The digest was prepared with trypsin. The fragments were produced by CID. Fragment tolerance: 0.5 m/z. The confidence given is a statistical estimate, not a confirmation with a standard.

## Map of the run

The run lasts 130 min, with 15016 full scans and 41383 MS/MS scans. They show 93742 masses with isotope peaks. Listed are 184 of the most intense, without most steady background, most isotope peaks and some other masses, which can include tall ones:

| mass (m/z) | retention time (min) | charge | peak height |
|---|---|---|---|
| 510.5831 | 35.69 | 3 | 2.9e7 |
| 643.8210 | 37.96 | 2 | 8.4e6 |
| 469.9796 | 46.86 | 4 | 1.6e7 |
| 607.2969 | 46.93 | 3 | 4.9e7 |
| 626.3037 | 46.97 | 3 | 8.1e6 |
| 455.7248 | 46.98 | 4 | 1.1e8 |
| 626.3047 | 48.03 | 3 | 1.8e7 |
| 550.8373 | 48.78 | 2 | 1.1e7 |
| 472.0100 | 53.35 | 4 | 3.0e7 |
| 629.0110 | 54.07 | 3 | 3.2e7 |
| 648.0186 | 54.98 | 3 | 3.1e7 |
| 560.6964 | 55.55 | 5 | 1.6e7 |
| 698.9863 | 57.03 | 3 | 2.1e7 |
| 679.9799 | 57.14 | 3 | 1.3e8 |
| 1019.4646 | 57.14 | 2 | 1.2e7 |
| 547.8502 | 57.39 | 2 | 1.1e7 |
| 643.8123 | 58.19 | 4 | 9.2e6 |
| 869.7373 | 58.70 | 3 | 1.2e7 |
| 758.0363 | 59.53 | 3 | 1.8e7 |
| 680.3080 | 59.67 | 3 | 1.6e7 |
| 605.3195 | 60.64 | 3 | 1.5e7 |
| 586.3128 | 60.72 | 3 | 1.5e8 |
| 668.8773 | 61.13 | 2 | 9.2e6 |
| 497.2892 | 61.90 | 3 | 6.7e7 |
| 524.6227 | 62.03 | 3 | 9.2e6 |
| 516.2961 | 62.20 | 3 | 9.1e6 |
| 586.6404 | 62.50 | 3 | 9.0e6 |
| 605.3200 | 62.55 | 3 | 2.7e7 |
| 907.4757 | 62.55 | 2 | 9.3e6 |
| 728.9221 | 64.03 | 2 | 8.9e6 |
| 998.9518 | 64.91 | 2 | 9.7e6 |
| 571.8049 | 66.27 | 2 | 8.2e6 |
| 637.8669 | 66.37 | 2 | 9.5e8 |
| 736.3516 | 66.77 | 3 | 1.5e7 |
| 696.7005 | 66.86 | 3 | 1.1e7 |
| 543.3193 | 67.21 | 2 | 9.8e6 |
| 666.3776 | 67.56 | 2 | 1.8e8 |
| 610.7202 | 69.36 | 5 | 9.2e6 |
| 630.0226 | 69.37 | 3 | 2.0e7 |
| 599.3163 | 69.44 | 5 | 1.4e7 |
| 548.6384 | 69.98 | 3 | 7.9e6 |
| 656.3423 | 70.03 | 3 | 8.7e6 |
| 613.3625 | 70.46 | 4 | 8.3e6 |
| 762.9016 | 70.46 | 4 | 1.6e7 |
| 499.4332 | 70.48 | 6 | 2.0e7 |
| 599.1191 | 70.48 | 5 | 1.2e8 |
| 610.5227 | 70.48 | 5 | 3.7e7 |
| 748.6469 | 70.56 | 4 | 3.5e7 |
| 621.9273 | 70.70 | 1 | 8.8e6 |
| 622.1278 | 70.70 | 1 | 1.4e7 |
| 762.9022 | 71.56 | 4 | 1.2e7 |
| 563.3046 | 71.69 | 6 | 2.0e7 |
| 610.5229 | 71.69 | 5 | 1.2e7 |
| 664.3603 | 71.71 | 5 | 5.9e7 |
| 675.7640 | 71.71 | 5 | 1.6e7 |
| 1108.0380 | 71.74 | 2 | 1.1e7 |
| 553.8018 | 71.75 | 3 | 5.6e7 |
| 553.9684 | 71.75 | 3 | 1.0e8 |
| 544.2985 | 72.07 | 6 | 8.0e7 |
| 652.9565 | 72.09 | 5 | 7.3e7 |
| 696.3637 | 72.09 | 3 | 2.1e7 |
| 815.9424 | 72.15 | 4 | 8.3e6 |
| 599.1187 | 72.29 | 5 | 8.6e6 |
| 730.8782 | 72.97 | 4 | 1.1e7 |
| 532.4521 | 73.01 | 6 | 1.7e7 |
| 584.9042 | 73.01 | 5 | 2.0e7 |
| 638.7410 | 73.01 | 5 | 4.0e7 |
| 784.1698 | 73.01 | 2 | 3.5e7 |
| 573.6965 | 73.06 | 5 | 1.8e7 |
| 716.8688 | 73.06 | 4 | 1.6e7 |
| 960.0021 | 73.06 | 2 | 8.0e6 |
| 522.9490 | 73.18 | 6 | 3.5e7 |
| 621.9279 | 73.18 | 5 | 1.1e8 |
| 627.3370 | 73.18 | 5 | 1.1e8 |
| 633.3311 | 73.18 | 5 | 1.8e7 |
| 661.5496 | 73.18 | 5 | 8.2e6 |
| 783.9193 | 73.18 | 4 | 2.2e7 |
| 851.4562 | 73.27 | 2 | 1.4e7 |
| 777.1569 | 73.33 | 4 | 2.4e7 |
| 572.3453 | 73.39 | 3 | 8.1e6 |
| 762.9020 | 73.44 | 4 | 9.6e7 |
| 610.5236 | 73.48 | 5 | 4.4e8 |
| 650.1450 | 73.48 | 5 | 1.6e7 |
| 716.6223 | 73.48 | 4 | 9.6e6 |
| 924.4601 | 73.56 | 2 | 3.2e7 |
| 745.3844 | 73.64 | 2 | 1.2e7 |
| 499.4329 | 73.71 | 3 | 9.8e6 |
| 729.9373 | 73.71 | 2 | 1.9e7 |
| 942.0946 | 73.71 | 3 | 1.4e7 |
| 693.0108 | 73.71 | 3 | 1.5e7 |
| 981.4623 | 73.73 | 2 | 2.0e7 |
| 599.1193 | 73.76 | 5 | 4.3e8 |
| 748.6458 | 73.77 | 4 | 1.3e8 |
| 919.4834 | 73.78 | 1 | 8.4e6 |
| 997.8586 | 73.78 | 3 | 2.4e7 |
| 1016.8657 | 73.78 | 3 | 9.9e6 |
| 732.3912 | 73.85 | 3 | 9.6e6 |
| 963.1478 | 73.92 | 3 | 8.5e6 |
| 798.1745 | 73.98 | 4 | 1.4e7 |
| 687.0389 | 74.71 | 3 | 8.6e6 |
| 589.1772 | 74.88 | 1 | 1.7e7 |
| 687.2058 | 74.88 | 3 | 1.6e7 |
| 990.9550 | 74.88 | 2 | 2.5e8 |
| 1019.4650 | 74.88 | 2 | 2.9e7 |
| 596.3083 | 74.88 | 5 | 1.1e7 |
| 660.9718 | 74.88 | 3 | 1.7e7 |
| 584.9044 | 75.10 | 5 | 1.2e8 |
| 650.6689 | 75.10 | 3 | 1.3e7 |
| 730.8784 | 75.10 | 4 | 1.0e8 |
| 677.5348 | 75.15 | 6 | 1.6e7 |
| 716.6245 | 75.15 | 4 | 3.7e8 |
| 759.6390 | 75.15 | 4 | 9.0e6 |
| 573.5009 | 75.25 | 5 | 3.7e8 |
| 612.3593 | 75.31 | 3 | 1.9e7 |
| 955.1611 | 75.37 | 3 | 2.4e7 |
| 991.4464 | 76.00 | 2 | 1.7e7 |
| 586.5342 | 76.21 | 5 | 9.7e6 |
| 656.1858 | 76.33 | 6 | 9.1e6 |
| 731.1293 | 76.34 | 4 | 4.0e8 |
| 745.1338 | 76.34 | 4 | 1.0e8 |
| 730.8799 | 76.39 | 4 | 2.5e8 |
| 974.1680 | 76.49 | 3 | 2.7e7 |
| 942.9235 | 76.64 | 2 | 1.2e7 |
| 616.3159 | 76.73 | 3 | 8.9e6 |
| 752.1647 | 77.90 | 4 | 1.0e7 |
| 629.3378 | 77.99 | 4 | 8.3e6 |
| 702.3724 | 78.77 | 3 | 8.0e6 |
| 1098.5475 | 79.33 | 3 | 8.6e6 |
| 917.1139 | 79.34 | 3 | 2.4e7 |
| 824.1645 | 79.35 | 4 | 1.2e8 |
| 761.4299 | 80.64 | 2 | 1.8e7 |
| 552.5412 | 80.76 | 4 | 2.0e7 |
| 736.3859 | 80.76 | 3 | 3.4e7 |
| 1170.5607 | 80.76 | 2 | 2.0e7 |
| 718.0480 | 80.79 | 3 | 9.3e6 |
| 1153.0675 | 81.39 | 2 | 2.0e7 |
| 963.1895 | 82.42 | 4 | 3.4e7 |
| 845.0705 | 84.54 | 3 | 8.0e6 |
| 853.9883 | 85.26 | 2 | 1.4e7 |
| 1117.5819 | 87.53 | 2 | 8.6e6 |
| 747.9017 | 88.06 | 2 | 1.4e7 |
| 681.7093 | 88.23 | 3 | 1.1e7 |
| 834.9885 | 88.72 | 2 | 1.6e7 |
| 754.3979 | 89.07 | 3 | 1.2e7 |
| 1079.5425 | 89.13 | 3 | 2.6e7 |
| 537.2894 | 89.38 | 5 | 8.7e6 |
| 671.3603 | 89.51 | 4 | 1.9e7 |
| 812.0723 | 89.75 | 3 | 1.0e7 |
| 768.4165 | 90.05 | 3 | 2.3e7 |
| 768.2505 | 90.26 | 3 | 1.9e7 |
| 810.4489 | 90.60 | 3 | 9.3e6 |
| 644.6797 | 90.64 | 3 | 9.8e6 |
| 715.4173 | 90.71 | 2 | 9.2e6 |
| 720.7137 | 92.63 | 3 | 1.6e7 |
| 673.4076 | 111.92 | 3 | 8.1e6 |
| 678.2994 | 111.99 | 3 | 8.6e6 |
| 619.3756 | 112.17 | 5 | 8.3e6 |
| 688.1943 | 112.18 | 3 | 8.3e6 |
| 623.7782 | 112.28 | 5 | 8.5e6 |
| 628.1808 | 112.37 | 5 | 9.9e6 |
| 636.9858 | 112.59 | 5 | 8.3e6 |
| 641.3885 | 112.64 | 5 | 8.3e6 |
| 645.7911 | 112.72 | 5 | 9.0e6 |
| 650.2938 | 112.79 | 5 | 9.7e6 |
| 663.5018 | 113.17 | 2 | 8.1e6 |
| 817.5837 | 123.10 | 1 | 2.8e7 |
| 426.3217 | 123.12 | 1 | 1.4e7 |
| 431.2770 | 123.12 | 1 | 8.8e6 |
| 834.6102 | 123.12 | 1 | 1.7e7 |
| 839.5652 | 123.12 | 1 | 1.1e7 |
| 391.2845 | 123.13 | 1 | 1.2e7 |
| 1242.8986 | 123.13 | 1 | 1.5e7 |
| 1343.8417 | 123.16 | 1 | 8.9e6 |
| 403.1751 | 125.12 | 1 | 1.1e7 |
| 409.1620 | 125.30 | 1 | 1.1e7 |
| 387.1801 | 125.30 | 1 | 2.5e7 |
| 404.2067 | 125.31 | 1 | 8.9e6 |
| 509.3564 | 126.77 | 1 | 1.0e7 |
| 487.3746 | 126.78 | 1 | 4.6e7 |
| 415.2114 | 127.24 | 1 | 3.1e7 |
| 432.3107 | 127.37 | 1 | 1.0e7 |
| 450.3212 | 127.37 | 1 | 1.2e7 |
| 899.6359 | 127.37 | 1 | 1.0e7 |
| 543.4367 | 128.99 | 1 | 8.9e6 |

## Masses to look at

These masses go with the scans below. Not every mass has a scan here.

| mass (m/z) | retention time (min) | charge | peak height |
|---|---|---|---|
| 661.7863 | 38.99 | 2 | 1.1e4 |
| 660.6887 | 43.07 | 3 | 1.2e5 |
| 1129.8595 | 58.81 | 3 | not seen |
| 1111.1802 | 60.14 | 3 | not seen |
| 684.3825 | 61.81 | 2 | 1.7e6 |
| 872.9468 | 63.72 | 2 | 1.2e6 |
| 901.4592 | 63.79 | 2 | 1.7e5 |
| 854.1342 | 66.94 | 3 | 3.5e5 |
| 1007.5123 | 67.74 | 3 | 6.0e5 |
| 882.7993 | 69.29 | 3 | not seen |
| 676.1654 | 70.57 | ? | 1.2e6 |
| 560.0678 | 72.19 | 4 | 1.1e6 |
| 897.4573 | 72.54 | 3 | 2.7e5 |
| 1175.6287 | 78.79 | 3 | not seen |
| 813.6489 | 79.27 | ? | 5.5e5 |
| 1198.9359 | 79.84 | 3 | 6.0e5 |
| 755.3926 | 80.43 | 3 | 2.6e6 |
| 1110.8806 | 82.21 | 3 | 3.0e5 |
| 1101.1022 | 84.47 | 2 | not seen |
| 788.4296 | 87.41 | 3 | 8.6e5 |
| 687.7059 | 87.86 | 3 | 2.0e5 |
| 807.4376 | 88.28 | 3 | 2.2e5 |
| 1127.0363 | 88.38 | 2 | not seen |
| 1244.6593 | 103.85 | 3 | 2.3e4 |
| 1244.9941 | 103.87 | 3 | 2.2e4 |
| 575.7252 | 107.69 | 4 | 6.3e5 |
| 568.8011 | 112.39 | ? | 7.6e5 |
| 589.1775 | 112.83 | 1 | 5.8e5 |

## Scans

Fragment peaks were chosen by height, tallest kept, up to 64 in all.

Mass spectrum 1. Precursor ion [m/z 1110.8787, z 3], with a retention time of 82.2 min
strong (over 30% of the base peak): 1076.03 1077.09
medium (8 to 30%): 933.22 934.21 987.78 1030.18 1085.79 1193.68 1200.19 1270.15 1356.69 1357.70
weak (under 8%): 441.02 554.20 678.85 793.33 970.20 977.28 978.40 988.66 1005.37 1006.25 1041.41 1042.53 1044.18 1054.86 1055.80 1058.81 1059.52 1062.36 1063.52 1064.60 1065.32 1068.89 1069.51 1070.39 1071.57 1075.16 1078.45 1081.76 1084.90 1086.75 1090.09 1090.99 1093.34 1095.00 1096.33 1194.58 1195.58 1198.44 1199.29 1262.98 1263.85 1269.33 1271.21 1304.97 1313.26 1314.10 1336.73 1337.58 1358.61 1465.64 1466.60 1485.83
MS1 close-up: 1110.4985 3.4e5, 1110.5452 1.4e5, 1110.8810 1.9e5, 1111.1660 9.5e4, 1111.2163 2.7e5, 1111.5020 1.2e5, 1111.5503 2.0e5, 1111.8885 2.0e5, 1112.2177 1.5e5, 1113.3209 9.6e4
Call: LQSTEFSPSGSEAGSPGLQ[Deamidated]IYPYEMLVVTNK (30%) or LQSTEFSPSGSEAGSPGLQIYPYEMLVVTNK via the M+1 peak (25%) or LQSTEFSPSGSEAGSPGLQIYPYEMLVVTN[Deamidated]K (25%)
Annotated peaks (top candidate): 793.33 [b7]; 933.22 [y8 or y16 2+]; 987.78 [b20 2+]; 1069.51 [b21 2+]; 1193.68 [y10]; 1194.58 [y10 13C]; 1313.26 [y25 2+]; 1356.69 [y11]; 1357.70 [y11 13C]; 1465.64 [b15]

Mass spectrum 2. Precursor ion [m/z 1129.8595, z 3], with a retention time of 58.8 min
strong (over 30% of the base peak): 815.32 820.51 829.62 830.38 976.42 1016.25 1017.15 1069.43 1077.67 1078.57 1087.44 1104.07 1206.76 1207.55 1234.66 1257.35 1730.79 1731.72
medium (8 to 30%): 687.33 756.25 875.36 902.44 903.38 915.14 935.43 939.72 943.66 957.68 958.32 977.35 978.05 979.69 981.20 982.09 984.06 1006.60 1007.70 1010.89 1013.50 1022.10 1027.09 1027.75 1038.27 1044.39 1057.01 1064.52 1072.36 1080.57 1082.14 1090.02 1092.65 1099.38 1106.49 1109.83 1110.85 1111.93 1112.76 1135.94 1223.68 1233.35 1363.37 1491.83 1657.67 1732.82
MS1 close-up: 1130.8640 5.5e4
Call: [Carbamidomethyl]-KSSVDIQSPEGGDNSVPLSSIEQTPNEESSNV (30%)
Annotated peaks: 687.33 [b6]; 815.32 [b7]; 820.51 [b16-H2O 2+]; 829.62 [b16 2+]; 875.36 [y8]; 902.44 [b8]; 903.38 [b8 13C]; 976.42 [y9]; 977.35 [y9 13C]; 978.05 [b19 2+]; 1087.44 [y10-NH3]; 1206.76 [b23 2+]; 1257.35 [b24 2+]; 1491.83 [b28 2+]; 1657.67 [b16]; 1730.79 [y16]; 1731.72 [y16 13C]

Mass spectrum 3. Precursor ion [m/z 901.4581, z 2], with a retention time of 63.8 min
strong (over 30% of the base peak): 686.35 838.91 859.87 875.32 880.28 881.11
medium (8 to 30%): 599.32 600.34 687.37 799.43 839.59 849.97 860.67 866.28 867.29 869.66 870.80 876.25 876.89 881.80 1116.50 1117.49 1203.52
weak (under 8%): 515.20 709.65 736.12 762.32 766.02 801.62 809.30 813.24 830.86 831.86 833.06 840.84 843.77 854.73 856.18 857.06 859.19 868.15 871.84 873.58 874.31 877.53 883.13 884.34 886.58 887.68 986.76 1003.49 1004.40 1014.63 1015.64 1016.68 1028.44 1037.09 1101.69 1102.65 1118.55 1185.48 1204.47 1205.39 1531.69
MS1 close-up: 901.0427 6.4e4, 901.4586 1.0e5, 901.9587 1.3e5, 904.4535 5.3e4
Call: [Carbamidomethyl]-TLNEWSSQISPDLVR (75%)
Annotated peaks: 515.20 [b4]; 599.32 [y5]; 600.34 [y5 13C]; 686.35 [y6]; 687.37 [y6 13C]; 766.02 [y13 2+]; 799.43 [y7]; 875.32 [b7]; 876.25 [b7 13C]; 1003.49 [b8]; 1004.40 [b8 13C]; 1014.63 [y9]; 1101.69 [y10]; 1116.50 [b9]; 1117.49 [b9 13C]; 1185.48 [b10-H2O]; 1203.52 [b10]; 1204.47 [b10 13C]

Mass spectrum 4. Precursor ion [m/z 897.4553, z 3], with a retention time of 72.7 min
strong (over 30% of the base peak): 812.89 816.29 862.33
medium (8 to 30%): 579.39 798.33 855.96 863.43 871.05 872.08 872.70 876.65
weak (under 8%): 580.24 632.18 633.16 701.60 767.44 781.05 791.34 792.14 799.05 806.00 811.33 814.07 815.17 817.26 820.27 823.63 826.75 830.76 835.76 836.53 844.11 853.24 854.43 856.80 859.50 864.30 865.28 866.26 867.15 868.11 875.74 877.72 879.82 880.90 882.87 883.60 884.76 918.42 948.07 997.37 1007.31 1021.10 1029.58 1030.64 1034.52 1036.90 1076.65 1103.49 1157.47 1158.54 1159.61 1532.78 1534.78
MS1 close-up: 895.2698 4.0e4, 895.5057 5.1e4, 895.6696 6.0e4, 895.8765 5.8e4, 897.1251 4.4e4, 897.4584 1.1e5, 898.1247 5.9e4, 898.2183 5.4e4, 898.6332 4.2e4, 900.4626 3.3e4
Call: no peptide assigned

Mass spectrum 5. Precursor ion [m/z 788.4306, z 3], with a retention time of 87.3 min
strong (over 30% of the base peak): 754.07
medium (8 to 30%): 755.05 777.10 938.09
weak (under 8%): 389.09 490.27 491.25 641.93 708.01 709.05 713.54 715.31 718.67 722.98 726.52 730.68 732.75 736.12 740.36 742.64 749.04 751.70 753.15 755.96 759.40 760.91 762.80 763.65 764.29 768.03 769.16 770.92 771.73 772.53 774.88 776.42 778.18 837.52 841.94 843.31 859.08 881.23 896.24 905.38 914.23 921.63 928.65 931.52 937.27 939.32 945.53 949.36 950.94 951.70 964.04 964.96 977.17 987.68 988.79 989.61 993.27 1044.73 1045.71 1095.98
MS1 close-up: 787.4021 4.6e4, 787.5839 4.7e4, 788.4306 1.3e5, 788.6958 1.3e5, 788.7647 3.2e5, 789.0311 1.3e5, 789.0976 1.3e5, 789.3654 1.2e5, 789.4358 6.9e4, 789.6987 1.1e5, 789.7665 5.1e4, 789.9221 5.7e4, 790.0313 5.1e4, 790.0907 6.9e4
Call: LRDPAAAASELGYVFQAITLTR (90%)
Annotated peaks: 490.27 [y4]; 491.25 [y4 13C]; 708.01 [b14 2+]; 931.52 [y8-H2O]; 1044.73 [b20 2+]

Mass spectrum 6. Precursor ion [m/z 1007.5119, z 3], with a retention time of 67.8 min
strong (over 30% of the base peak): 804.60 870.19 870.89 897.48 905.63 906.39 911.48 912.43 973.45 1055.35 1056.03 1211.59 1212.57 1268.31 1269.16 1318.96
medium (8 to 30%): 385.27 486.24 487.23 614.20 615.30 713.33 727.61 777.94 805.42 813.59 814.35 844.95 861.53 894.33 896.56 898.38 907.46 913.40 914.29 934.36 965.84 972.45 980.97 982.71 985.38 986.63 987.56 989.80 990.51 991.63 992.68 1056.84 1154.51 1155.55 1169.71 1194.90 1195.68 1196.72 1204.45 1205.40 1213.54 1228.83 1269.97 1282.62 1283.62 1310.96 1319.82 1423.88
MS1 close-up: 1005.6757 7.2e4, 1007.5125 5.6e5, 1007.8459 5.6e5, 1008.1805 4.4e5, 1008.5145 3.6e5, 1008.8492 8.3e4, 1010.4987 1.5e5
Call: [Carbamidomethyl]-FGGEHVPNSPFQVTALAGDQPTVQTPLR (35%) or FGGEH[Carbamidomethyl]VPNSPFQVTALAGDQPTVQTPLR (25%) or FGGE[Carbamidomethyl]HVPNSPFQVTALAGDQPTVQTPLR (5%)
Localization is not certain.
Annotated peaks (top candidate): 385.27 [y3]; 486.24 [y4]; 487.23 [y4 13C]; 614.20 [y5 or b11 2+]; 713.33 [y6]; 777.94 [b14 2+]; 813.59 [b15 2+]; 870.19 [b16 2+]; 896.56 [b17-H2O 2+]; 905.63 [b17 2+]; 911.48 [y8]; 991.63 [b19 2+]; 1055.35 [b20 2+]; 1154.51 [y10 or b22 2+]; 1211.59 [y11]; 1212.57 [y11 13C]; 1268.31 [b24 2+]; 1282.62 [y12]; 1283.62 [y12 13C]; 1318.96 [b25 2+]; 1423.88 [b27 2+]

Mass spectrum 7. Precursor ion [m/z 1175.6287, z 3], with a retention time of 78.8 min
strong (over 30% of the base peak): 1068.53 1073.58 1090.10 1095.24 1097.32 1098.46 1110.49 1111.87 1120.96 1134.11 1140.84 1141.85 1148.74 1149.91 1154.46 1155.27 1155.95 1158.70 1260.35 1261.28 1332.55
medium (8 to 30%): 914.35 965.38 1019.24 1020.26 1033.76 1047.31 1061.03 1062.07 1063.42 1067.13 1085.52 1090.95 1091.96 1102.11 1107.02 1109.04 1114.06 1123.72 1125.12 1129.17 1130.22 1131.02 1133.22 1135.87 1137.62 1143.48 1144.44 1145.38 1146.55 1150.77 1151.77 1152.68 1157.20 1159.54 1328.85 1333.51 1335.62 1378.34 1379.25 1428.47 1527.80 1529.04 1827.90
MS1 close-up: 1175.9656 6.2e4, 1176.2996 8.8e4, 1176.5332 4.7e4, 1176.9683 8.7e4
Call: [Carbamidomethyl]-GENLSLVVHGPGDIRLENYPIPELGPNDVLLK (35%)
Annotated peaks: 1061.03 [b19 2+]; 1063.42 [b10]; 1097.32 [y19 2+]; 1143.48 [b11-NH3]; 1144.44 [b11-NH3 13C]; 1154.46 [y20 2+]; 1260.35 [y23 2+]; 1328.85 [y24 2+]; 1332.55 [b13]; 1333.51 [b13 13C]; 1335.62 [b24 2+]; 1378.34 [y25 2+]

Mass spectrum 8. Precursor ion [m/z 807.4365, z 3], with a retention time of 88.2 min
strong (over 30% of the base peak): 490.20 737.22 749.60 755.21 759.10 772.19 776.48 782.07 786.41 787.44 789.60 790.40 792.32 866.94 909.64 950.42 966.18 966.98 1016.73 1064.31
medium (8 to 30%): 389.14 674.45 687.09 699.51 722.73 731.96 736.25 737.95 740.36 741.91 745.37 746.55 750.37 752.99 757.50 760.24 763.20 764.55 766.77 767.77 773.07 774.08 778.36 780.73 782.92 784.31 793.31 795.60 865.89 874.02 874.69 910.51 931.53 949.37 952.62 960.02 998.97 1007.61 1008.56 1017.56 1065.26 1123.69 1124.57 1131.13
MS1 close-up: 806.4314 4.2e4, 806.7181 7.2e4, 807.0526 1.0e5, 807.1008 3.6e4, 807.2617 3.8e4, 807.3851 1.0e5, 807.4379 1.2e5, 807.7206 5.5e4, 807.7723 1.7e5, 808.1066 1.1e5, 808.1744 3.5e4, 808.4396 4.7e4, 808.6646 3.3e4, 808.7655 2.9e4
Call: [Carbamidomethyl]-LRDPAAAASELGYVFQAITLTR (30%)
Annotated peaks: 389.14 [y3]; 490.20 [y4]; 674.45 [y6]; 687.09 [b13 2+]; 736.25 [b14 2+]; 874.02 [b16 2+]; 909.64 [b17 2+]; 931.53 [y8-H2O]; 949.37 [y8]; 966.18 [b18 2+]; 1016.73 [b19 2+]; 1123.69 [b21 2+]

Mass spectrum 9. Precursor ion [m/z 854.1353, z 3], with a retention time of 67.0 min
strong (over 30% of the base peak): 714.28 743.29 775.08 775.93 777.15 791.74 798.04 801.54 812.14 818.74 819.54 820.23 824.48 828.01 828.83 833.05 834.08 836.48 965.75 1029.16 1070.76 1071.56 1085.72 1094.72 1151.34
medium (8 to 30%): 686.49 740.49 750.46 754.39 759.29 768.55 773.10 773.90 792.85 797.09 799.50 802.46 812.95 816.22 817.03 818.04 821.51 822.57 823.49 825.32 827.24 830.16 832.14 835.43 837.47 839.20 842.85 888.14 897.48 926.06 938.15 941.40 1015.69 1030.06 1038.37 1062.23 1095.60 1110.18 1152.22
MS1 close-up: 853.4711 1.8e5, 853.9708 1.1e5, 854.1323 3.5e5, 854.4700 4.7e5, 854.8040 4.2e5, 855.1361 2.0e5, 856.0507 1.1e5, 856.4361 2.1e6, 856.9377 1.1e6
Call: none found

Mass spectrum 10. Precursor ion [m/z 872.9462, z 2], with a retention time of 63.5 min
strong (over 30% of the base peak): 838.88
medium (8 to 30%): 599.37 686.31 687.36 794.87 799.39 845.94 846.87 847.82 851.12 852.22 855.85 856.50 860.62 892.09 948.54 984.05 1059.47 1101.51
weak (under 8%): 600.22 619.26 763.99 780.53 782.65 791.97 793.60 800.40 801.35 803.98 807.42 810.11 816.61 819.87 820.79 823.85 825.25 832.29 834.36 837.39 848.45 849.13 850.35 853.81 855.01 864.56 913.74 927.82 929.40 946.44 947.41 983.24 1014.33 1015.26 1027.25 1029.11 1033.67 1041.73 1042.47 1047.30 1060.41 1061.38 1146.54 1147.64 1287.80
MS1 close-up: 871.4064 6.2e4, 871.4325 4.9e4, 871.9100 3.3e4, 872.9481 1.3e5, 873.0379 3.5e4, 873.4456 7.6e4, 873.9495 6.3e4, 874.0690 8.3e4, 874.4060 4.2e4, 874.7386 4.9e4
Call: TLNEWSSQISPDLVR (99%)
Annotated peaks: 599.37 [y5]; 600.22 [y5 13C]; 686.31 [y6]; 687.36 [y6 13C]; 799.39 [y7]; 801.35 [b7-NH3]; 929.40 [b8-NH3]; 946.44 [b8]; 947.41 [b8 13C]; 1042.47 [b9-NH3]; 1059.47 [b9]; 1060.41 [b9 13C]; 1101.51 [y10]; 1146.54 [b10]; 1147.64 [b10 13C]

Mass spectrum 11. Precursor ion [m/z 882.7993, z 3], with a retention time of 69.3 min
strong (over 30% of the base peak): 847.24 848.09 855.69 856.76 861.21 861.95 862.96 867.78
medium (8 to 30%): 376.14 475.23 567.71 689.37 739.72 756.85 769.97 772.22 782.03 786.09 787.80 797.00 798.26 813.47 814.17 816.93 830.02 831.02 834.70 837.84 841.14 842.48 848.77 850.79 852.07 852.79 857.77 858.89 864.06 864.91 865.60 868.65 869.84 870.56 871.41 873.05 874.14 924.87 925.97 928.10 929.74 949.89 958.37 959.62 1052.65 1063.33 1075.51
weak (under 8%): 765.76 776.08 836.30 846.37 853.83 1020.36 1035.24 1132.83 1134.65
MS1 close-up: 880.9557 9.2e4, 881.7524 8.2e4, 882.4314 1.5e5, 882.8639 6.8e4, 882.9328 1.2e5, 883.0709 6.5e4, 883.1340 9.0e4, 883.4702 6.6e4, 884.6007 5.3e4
Call: RLEGELVAHEPAVQNVLDTAESLR (60%)
Annotated peaks: 765.76 [b14 2+]; 925.97 [y17 2+]; 1134.65 [b10]

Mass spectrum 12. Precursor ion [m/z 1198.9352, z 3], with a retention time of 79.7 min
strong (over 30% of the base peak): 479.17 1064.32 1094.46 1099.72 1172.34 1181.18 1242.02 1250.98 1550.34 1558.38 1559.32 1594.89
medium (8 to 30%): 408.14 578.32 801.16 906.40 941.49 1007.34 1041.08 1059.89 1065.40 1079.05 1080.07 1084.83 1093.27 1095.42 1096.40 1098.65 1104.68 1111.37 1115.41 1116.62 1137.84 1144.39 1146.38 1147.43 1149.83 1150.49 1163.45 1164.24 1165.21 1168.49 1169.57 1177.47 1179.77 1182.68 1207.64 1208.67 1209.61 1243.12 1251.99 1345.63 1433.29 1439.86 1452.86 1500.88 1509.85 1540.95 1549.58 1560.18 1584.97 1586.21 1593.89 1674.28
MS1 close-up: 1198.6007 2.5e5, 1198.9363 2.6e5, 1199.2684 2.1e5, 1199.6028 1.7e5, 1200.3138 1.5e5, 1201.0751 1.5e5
Call: SVAQRTEDSGLQTQVIAAATQC[Carbamidomethyl]ALSTSQLVAC[Carbamidomethyl]TK via the M+1 peak (70%) or SVAQRTEDSGLQTQVIAAATQ[Deamidated]C[Carbamidomethyl]ALSTSQLVAC[Carbamidomethyl]TK (10%)
A deamidated peptide is hard to tell from a heavier isotope of the unmodified one.
Annotated peaks (top candidate): 408.14 [y3]; 479.17 [y4]; 578.32 [y5]; 801.16 [b15 2+ or y7-H2O]; 906.40 [y8]; 1007.34 [y9]; 1079.05 [b21 2+]; 1094.46 [y10]; 1095.42 [y10 13C]; 1111.37 [y21 2+]; 1144.39 [b11]; 1207.64 [y11]; 1208.67 [y11 13C]; 1242.02 [b24-H2O 2+ or b24-NH3 2+]; 1250.98 [b24 2+]; 1558.38 [b30 2+]; 1584.97 [b31-H2O 2+]; 1593.89 [b31 2+]; 1674.28 [b32 2+]

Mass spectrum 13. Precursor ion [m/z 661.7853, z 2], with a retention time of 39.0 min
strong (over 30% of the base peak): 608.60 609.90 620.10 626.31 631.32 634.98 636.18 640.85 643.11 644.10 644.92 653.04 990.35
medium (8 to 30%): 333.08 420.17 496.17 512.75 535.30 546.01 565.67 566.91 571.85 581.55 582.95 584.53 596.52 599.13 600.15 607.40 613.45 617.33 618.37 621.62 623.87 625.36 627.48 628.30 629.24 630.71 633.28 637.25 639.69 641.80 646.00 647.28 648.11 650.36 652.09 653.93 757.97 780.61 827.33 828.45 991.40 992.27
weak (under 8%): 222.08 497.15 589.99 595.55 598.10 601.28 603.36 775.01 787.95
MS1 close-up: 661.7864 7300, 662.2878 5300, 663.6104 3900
Call: [Carbamidomethyl]-FQYYEDTSGR (30%)
Annotated peaks: 333.08 [b2]; 420.17 [y4]; 496.17 [b3]; 497.15 [b3 13C]; 535.30 [y5]; 631.32 [a4]; 653.04 [parent-H2O 2+]; 827.33 [y7]; 990.35 [y8]; 991.40 [y8 13C]

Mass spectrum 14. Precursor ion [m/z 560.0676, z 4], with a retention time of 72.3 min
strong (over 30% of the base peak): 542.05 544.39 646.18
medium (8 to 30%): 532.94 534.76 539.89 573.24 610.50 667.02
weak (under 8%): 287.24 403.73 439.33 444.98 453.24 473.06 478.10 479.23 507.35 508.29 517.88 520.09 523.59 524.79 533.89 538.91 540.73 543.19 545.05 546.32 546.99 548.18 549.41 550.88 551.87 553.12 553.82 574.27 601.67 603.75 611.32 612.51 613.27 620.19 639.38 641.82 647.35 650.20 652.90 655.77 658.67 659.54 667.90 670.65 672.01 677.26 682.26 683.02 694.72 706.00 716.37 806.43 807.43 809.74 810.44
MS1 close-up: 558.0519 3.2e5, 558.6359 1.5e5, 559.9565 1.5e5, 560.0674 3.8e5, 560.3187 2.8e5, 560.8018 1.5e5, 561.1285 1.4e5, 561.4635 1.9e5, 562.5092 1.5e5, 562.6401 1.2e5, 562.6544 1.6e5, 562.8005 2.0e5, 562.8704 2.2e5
Call: HQQLLGEVLTQLSSRFKPR (99%)
Annotated peaks: 507.35 [b4]; 610.50 [y10 2+]; 667.02 [y11 2+]; 806.43 [b7]; 807.43 [b7 13C]

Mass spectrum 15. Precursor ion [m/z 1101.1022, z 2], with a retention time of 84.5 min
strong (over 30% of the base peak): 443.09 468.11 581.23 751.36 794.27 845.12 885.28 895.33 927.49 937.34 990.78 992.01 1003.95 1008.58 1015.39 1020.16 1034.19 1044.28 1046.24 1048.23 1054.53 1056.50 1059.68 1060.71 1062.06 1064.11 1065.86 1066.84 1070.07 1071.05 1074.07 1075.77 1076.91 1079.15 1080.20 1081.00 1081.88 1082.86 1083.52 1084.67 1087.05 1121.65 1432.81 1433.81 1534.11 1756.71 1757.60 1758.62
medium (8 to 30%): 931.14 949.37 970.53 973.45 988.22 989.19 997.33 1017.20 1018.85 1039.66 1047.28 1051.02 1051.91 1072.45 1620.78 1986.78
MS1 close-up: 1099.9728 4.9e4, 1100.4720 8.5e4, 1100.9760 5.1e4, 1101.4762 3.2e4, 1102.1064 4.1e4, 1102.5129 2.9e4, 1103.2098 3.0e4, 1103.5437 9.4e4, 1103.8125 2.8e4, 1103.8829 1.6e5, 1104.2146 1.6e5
Call: no confident match

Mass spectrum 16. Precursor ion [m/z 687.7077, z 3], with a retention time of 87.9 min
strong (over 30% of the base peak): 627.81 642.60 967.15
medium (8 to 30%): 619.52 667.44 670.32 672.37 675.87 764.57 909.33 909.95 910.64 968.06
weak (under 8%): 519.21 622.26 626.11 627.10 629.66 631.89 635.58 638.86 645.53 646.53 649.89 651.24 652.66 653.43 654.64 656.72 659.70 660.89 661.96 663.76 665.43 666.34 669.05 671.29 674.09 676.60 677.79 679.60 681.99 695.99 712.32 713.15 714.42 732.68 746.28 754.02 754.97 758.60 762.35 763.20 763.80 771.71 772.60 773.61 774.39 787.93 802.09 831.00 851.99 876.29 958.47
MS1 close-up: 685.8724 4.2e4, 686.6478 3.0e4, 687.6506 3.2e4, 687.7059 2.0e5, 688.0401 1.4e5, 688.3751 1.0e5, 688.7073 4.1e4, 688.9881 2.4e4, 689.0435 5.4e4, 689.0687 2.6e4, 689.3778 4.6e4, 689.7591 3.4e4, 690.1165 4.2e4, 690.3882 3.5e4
Call: KN[Deamidated]DVLTLLSSINKDWWK (75%) or KNDVLTLLSSIN[Deamidated]KDWWK (10%)
Localization is not certain.
Annotated peaks (top candidate): 519.21 [y3]; 672.37 [b6]; 762.35 [y5]; 909.95 [y15 2+]; 967.15 [y16 2+]

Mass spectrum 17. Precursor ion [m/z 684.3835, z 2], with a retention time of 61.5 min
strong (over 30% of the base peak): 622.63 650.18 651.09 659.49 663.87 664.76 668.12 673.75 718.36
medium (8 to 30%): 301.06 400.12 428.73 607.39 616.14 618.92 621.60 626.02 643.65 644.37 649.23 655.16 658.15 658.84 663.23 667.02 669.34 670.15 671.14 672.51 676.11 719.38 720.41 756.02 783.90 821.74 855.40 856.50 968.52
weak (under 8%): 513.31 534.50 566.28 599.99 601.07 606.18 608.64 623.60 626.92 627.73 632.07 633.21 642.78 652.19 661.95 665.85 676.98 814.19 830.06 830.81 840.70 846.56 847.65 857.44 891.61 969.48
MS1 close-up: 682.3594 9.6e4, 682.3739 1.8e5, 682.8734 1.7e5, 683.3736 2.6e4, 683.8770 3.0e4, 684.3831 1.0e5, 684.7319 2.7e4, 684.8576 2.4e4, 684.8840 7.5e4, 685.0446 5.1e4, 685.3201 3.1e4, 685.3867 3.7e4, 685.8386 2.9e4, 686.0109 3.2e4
Call: [Carbamidomethyl]-GWVIHPLGLYR (75%)
Annotated peaks: 301.06 [b2]; 400.12 [b3]; 513.31 [b4]; 650.18 [b5]; 718.36 [y6]; 719.38 [y6 13C]; 855.40 [y7]; 856.50 [y7 13C]; 968.52 [y8]; 969.48 [y8 13C]

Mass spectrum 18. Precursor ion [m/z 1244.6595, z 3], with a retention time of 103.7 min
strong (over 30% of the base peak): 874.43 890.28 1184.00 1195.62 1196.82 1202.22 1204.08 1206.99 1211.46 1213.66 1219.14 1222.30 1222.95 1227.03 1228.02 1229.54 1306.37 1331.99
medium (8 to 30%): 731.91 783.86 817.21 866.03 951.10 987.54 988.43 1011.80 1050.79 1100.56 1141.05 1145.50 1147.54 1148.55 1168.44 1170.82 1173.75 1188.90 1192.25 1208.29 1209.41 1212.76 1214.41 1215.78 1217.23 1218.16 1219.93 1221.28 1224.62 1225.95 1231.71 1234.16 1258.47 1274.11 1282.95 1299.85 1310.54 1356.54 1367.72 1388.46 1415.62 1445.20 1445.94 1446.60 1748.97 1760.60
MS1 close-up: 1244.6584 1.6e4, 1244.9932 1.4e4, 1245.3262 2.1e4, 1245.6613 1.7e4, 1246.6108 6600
Call: IVENSEAVTEILNNAELLKQIVYC[Carbamidomethyl]IGGENLSVAK via the M+1 peak (75%) or IVEN[Deamidated]SEAVTEILNNAELLKQIVYC[Carbamidomethyl]IGGENLSVAK (10%)
A deamidated peptide is hard to tell from a heavier isotope of the unmodified one.
Annotated peaks (top candidate): 874.43 [y9]; 890.28 [y16 2+]; 987.54 [y10]; 1147.54 [y11]; 1173.75 [y32 3+]; 1202.22 [b22-H2O 2+]; 1206.99 [y33 3+]; 1211.46 [b22 2+]; 1217.23 [y22 2+]; 1274.11 [y23 2+]; 1310.54 [y12]; 1445.20 [y26 2+]

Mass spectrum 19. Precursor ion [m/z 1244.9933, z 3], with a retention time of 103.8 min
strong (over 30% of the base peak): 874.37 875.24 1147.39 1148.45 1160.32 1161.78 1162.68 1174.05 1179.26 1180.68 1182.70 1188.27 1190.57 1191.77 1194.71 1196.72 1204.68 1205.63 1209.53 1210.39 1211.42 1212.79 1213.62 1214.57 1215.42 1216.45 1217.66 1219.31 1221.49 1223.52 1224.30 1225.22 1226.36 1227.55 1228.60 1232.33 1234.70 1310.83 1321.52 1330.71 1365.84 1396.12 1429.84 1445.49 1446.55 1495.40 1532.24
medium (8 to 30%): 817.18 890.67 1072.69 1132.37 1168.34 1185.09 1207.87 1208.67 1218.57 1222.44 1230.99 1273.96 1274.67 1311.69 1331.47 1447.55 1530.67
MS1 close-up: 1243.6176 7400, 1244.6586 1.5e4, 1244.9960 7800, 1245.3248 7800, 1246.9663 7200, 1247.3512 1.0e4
Call: IVENSEAVTEILN[Deamidated]NAELLKQIVYC[Carbamidomethyl]IGGENLSVAK via the M+1 peak (30%) or IVENSEAVTEILNNAELLKQIVYC[Carbamidomethyl]IGGEN[Deamidated]LSVAK via the M+1 peak (20%) or IVENSEAVTEILNNAELLKQ[Deamidated]IVYC[Carbamidomethyl]IGGENLSVAK via the M+1 peak (15%) or IVENSEAVTEILNN[Deamidated]AELLKQIVYC[Carbamidomethyl]IGGENLSVAK via the M+1 peak (15%)
Annotated peaks (top candidate): 874.37 [y9]; 875.24 [y9 13C]; 1072.69 [b10]; 1147.39 [y11]; 1160.32 [y21 2+]; 1274.67 [y23 2+]; 1310.83 [y12]; 1311.69 [y12 13C]; 1330.71 [y24 2+]; 1429.84 [b25 2+]; 1495.40 [y27 2+]; 1530.67 [y28 2+]

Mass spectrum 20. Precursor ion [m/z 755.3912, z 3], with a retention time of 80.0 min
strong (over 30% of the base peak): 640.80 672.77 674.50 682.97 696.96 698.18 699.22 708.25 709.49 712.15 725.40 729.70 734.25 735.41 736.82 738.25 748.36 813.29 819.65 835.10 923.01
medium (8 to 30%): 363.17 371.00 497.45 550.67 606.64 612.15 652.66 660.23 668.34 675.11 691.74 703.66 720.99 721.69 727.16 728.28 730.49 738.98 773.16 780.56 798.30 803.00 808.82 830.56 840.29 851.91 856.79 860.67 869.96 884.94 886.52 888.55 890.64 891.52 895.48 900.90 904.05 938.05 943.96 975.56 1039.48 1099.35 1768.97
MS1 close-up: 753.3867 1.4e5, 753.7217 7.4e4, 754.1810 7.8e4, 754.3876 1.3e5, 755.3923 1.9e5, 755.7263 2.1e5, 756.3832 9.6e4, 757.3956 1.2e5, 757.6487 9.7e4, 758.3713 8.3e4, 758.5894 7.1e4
Call: TRLQQELDDLLVDLDH[Carbamidomethyl]QR (70%)
Annotated peaks: 363.17 [y5 2+]; 497.45 [y3]; 550.67 [b9 2+]; 606.64 [b10 2+]; 612.15 [y4]; 640.80 [y10 2+]; 725.40 [y5]; 819.65 [y13 2+]; 840.29 [y6]; 884.94 [b15 2+]; 1099.35 [b9]

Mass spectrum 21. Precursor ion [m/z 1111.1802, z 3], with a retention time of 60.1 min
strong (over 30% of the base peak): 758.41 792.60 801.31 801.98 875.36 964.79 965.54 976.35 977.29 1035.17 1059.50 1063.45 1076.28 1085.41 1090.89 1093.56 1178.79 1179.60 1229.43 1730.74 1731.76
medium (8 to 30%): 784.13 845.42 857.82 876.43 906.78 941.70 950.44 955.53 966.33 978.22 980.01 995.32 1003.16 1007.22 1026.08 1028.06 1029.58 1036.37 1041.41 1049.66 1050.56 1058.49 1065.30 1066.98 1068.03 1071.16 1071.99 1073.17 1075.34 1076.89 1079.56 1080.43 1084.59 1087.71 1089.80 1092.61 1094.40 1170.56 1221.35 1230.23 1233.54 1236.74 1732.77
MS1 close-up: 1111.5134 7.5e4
Call: KSSVDIQSPEGGDN[Deamidated]SVPLSSIEQTPNEESSNV (75%)
Annotated peaks: 758.41 [b7]; 801.31 [b16 2+]; 845.42 [b8]; 875.36 [y8]; 876.43 [y8 13C]; 950.44 [b19 2+]; 976.35 [y9]; 977.29 [y9 13C]; 1178.79 [b23 2+]; 1229.43 [b24 2+]; 1233.54 [y11]; 1730.74 [y16]; 1731.76 [y16 13C]

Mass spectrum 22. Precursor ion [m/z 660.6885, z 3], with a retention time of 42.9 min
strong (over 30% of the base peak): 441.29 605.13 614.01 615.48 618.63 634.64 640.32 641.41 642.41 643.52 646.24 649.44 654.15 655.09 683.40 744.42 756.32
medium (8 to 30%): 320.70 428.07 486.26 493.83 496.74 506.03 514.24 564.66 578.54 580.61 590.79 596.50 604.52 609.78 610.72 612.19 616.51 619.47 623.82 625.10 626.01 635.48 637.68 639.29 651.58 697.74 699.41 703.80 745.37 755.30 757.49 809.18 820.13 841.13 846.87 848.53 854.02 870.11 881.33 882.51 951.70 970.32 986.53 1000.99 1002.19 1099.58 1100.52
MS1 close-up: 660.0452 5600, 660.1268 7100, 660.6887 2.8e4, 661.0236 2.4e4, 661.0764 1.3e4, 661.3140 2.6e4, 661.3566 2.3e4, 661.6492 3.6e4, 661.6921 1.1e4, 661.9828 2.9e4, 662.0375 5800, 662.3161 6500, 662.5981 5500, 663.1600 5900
Call: [Carbamidomethyl]-TLREQGVEEHETLLLR (50%) or TLRE[Carbamidomethyl]QGVEEHETLLLR (5%)
Localization is not certain.
Annotated peaks (top candidate): 428.07 [b3]; 441.29 [y7 2+]; 506.03 [y8 2+]; 514.24 [y4]; 615.48 [y5]; 616.51 [y5 13C]; 618.63 [b10 2+]; 683.40 [b11 2+]; 744.42 [y6]; 745.37 [y6 13C]; 846.87 [b14 2+]; 881.33 [y7]; 882.51 [y7 13C]; 970.32 [b8]; 1099.58 [b9]

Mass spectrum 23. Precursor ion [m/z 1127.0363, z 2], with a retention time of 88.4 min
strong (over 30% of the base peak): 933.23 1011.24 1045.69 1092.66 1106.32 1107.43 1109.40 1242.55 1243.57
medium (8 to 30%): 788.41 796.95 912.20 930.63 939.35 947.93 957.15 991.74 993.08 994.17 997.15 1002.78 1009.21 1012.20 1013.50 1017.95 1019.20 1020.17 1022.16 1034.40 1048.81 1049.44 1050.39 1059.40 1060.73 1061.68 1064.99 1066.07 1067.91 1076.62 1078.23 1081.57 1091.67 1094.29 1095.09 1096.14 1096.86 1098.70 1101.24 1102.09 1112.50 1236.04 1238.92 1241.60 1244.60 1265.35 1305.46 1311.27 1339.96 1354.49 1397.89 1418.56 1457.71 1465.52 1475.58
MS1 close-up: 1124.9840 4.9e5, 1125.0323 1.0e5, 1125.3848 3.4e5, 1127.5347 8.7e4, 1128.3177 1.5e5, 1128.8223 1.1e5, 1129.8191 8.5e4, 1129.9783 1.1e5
Call: EEEFDFDVPEDLGPLQFVK (90%)
Annotated peaks: 788.41 [y7]; 912.20 [b7]; 933.23 [y16 2+]; 1011.24 [b8]; 1012.20 [b8 13C]; 1242.55 [y11]; 1243.57 [y11 13C]; 1465.52 [b12]

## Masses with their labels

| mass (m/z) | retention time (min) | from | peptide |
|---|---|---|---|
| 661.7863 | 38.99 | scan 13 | [Carbamidomethyl]-FQYYEDTSGR (only a guess) |
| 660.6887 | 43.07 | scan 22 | [Carbamidomethyl]-TLREQGVEEHETLLLR (uncertain) |
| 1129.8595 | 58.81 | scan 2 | [Carbamidomethyl]-KSSVDIQSPEGGDNSVPLSSIEQTPNEESSNV (only a guess) |
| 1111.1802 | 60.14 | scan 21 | KSSVDIQSPEGGDN[Deamidated]SVPLSSIEQTPNEESSNV (uncertain) |
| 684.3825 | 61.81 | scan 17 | [Carbamidomethyl]-GWVIHPLGLYR (uncertain) |
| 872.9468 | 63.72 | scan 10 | TLNEWSSQISPDLVR |
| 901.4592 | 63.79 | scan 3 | [Carbamidomethyl]-TLNEWSSQISPDLVR (uncertain) |
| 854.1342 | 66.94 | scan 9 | not assigned |
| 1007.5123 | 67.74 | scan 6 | [Carbamidomethyl]-FGGEHVPNSPFQVTALAGDQPTVQTPLR (only a guess) |
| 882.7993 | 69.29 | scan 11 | RLEGELVAHEPAVQNVLDTAESLR (uncertain) |
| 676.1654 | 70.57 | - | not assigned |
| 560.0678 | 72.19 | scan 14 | HQQLLGEVLTQLSSRFKPR |
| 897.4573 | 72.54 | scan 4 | not assigned |
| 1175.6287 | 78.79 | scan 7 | [Carbamidomethyl]-GENLSLVVHGPGDIRLENYPIPELGPNDVLLK (only a guess) |
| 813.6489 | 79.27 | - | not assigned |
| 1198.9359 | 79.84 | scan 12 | SVAQRTEDSGLQTQVIAAATQC[Carbamidomethyl]ALSTSQLVAC[Carbamidomethyl]TK via the M+1 peak (uncertain) |
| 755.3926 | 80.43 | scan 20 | TRLQQELDDLLVDLDH[Carbamidomethyl]QR (uncertain) |
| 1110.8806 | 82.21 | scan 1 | LQSTEFSPSGSEAGSPGLQ[Deamidated]IYPYEMLVVTNK (only a guess) |
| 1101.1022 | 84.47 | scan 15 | not assigned |
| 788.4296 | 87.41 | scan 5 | LRDPAAAASELGYVFQAITLTR |
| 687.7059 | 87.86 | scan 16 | KN[Deamidated]DVLTLLSSINKDWWK (site uncertain) |
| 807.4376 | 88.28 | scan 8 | [Carbamidomethyl]-LRDPAAAASELGYVFQAITLTR (only a guess) |
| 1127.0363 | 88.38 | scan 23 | EEEFDFDVPEDLGPLQFVK |
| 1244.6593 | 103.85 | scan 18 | IVENSEAVTEILNNAELLKQIVYC[Carbamidomethyl]IGGENLSVAK via the M+1 peak (uncertain) |
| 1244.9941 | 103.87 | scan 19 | IVENSEAVTEILN[Deamidated]NAELLKQIVYC[Carbamidomethyl]IGGENLSVAK via the M+1 peak (only a guess) |
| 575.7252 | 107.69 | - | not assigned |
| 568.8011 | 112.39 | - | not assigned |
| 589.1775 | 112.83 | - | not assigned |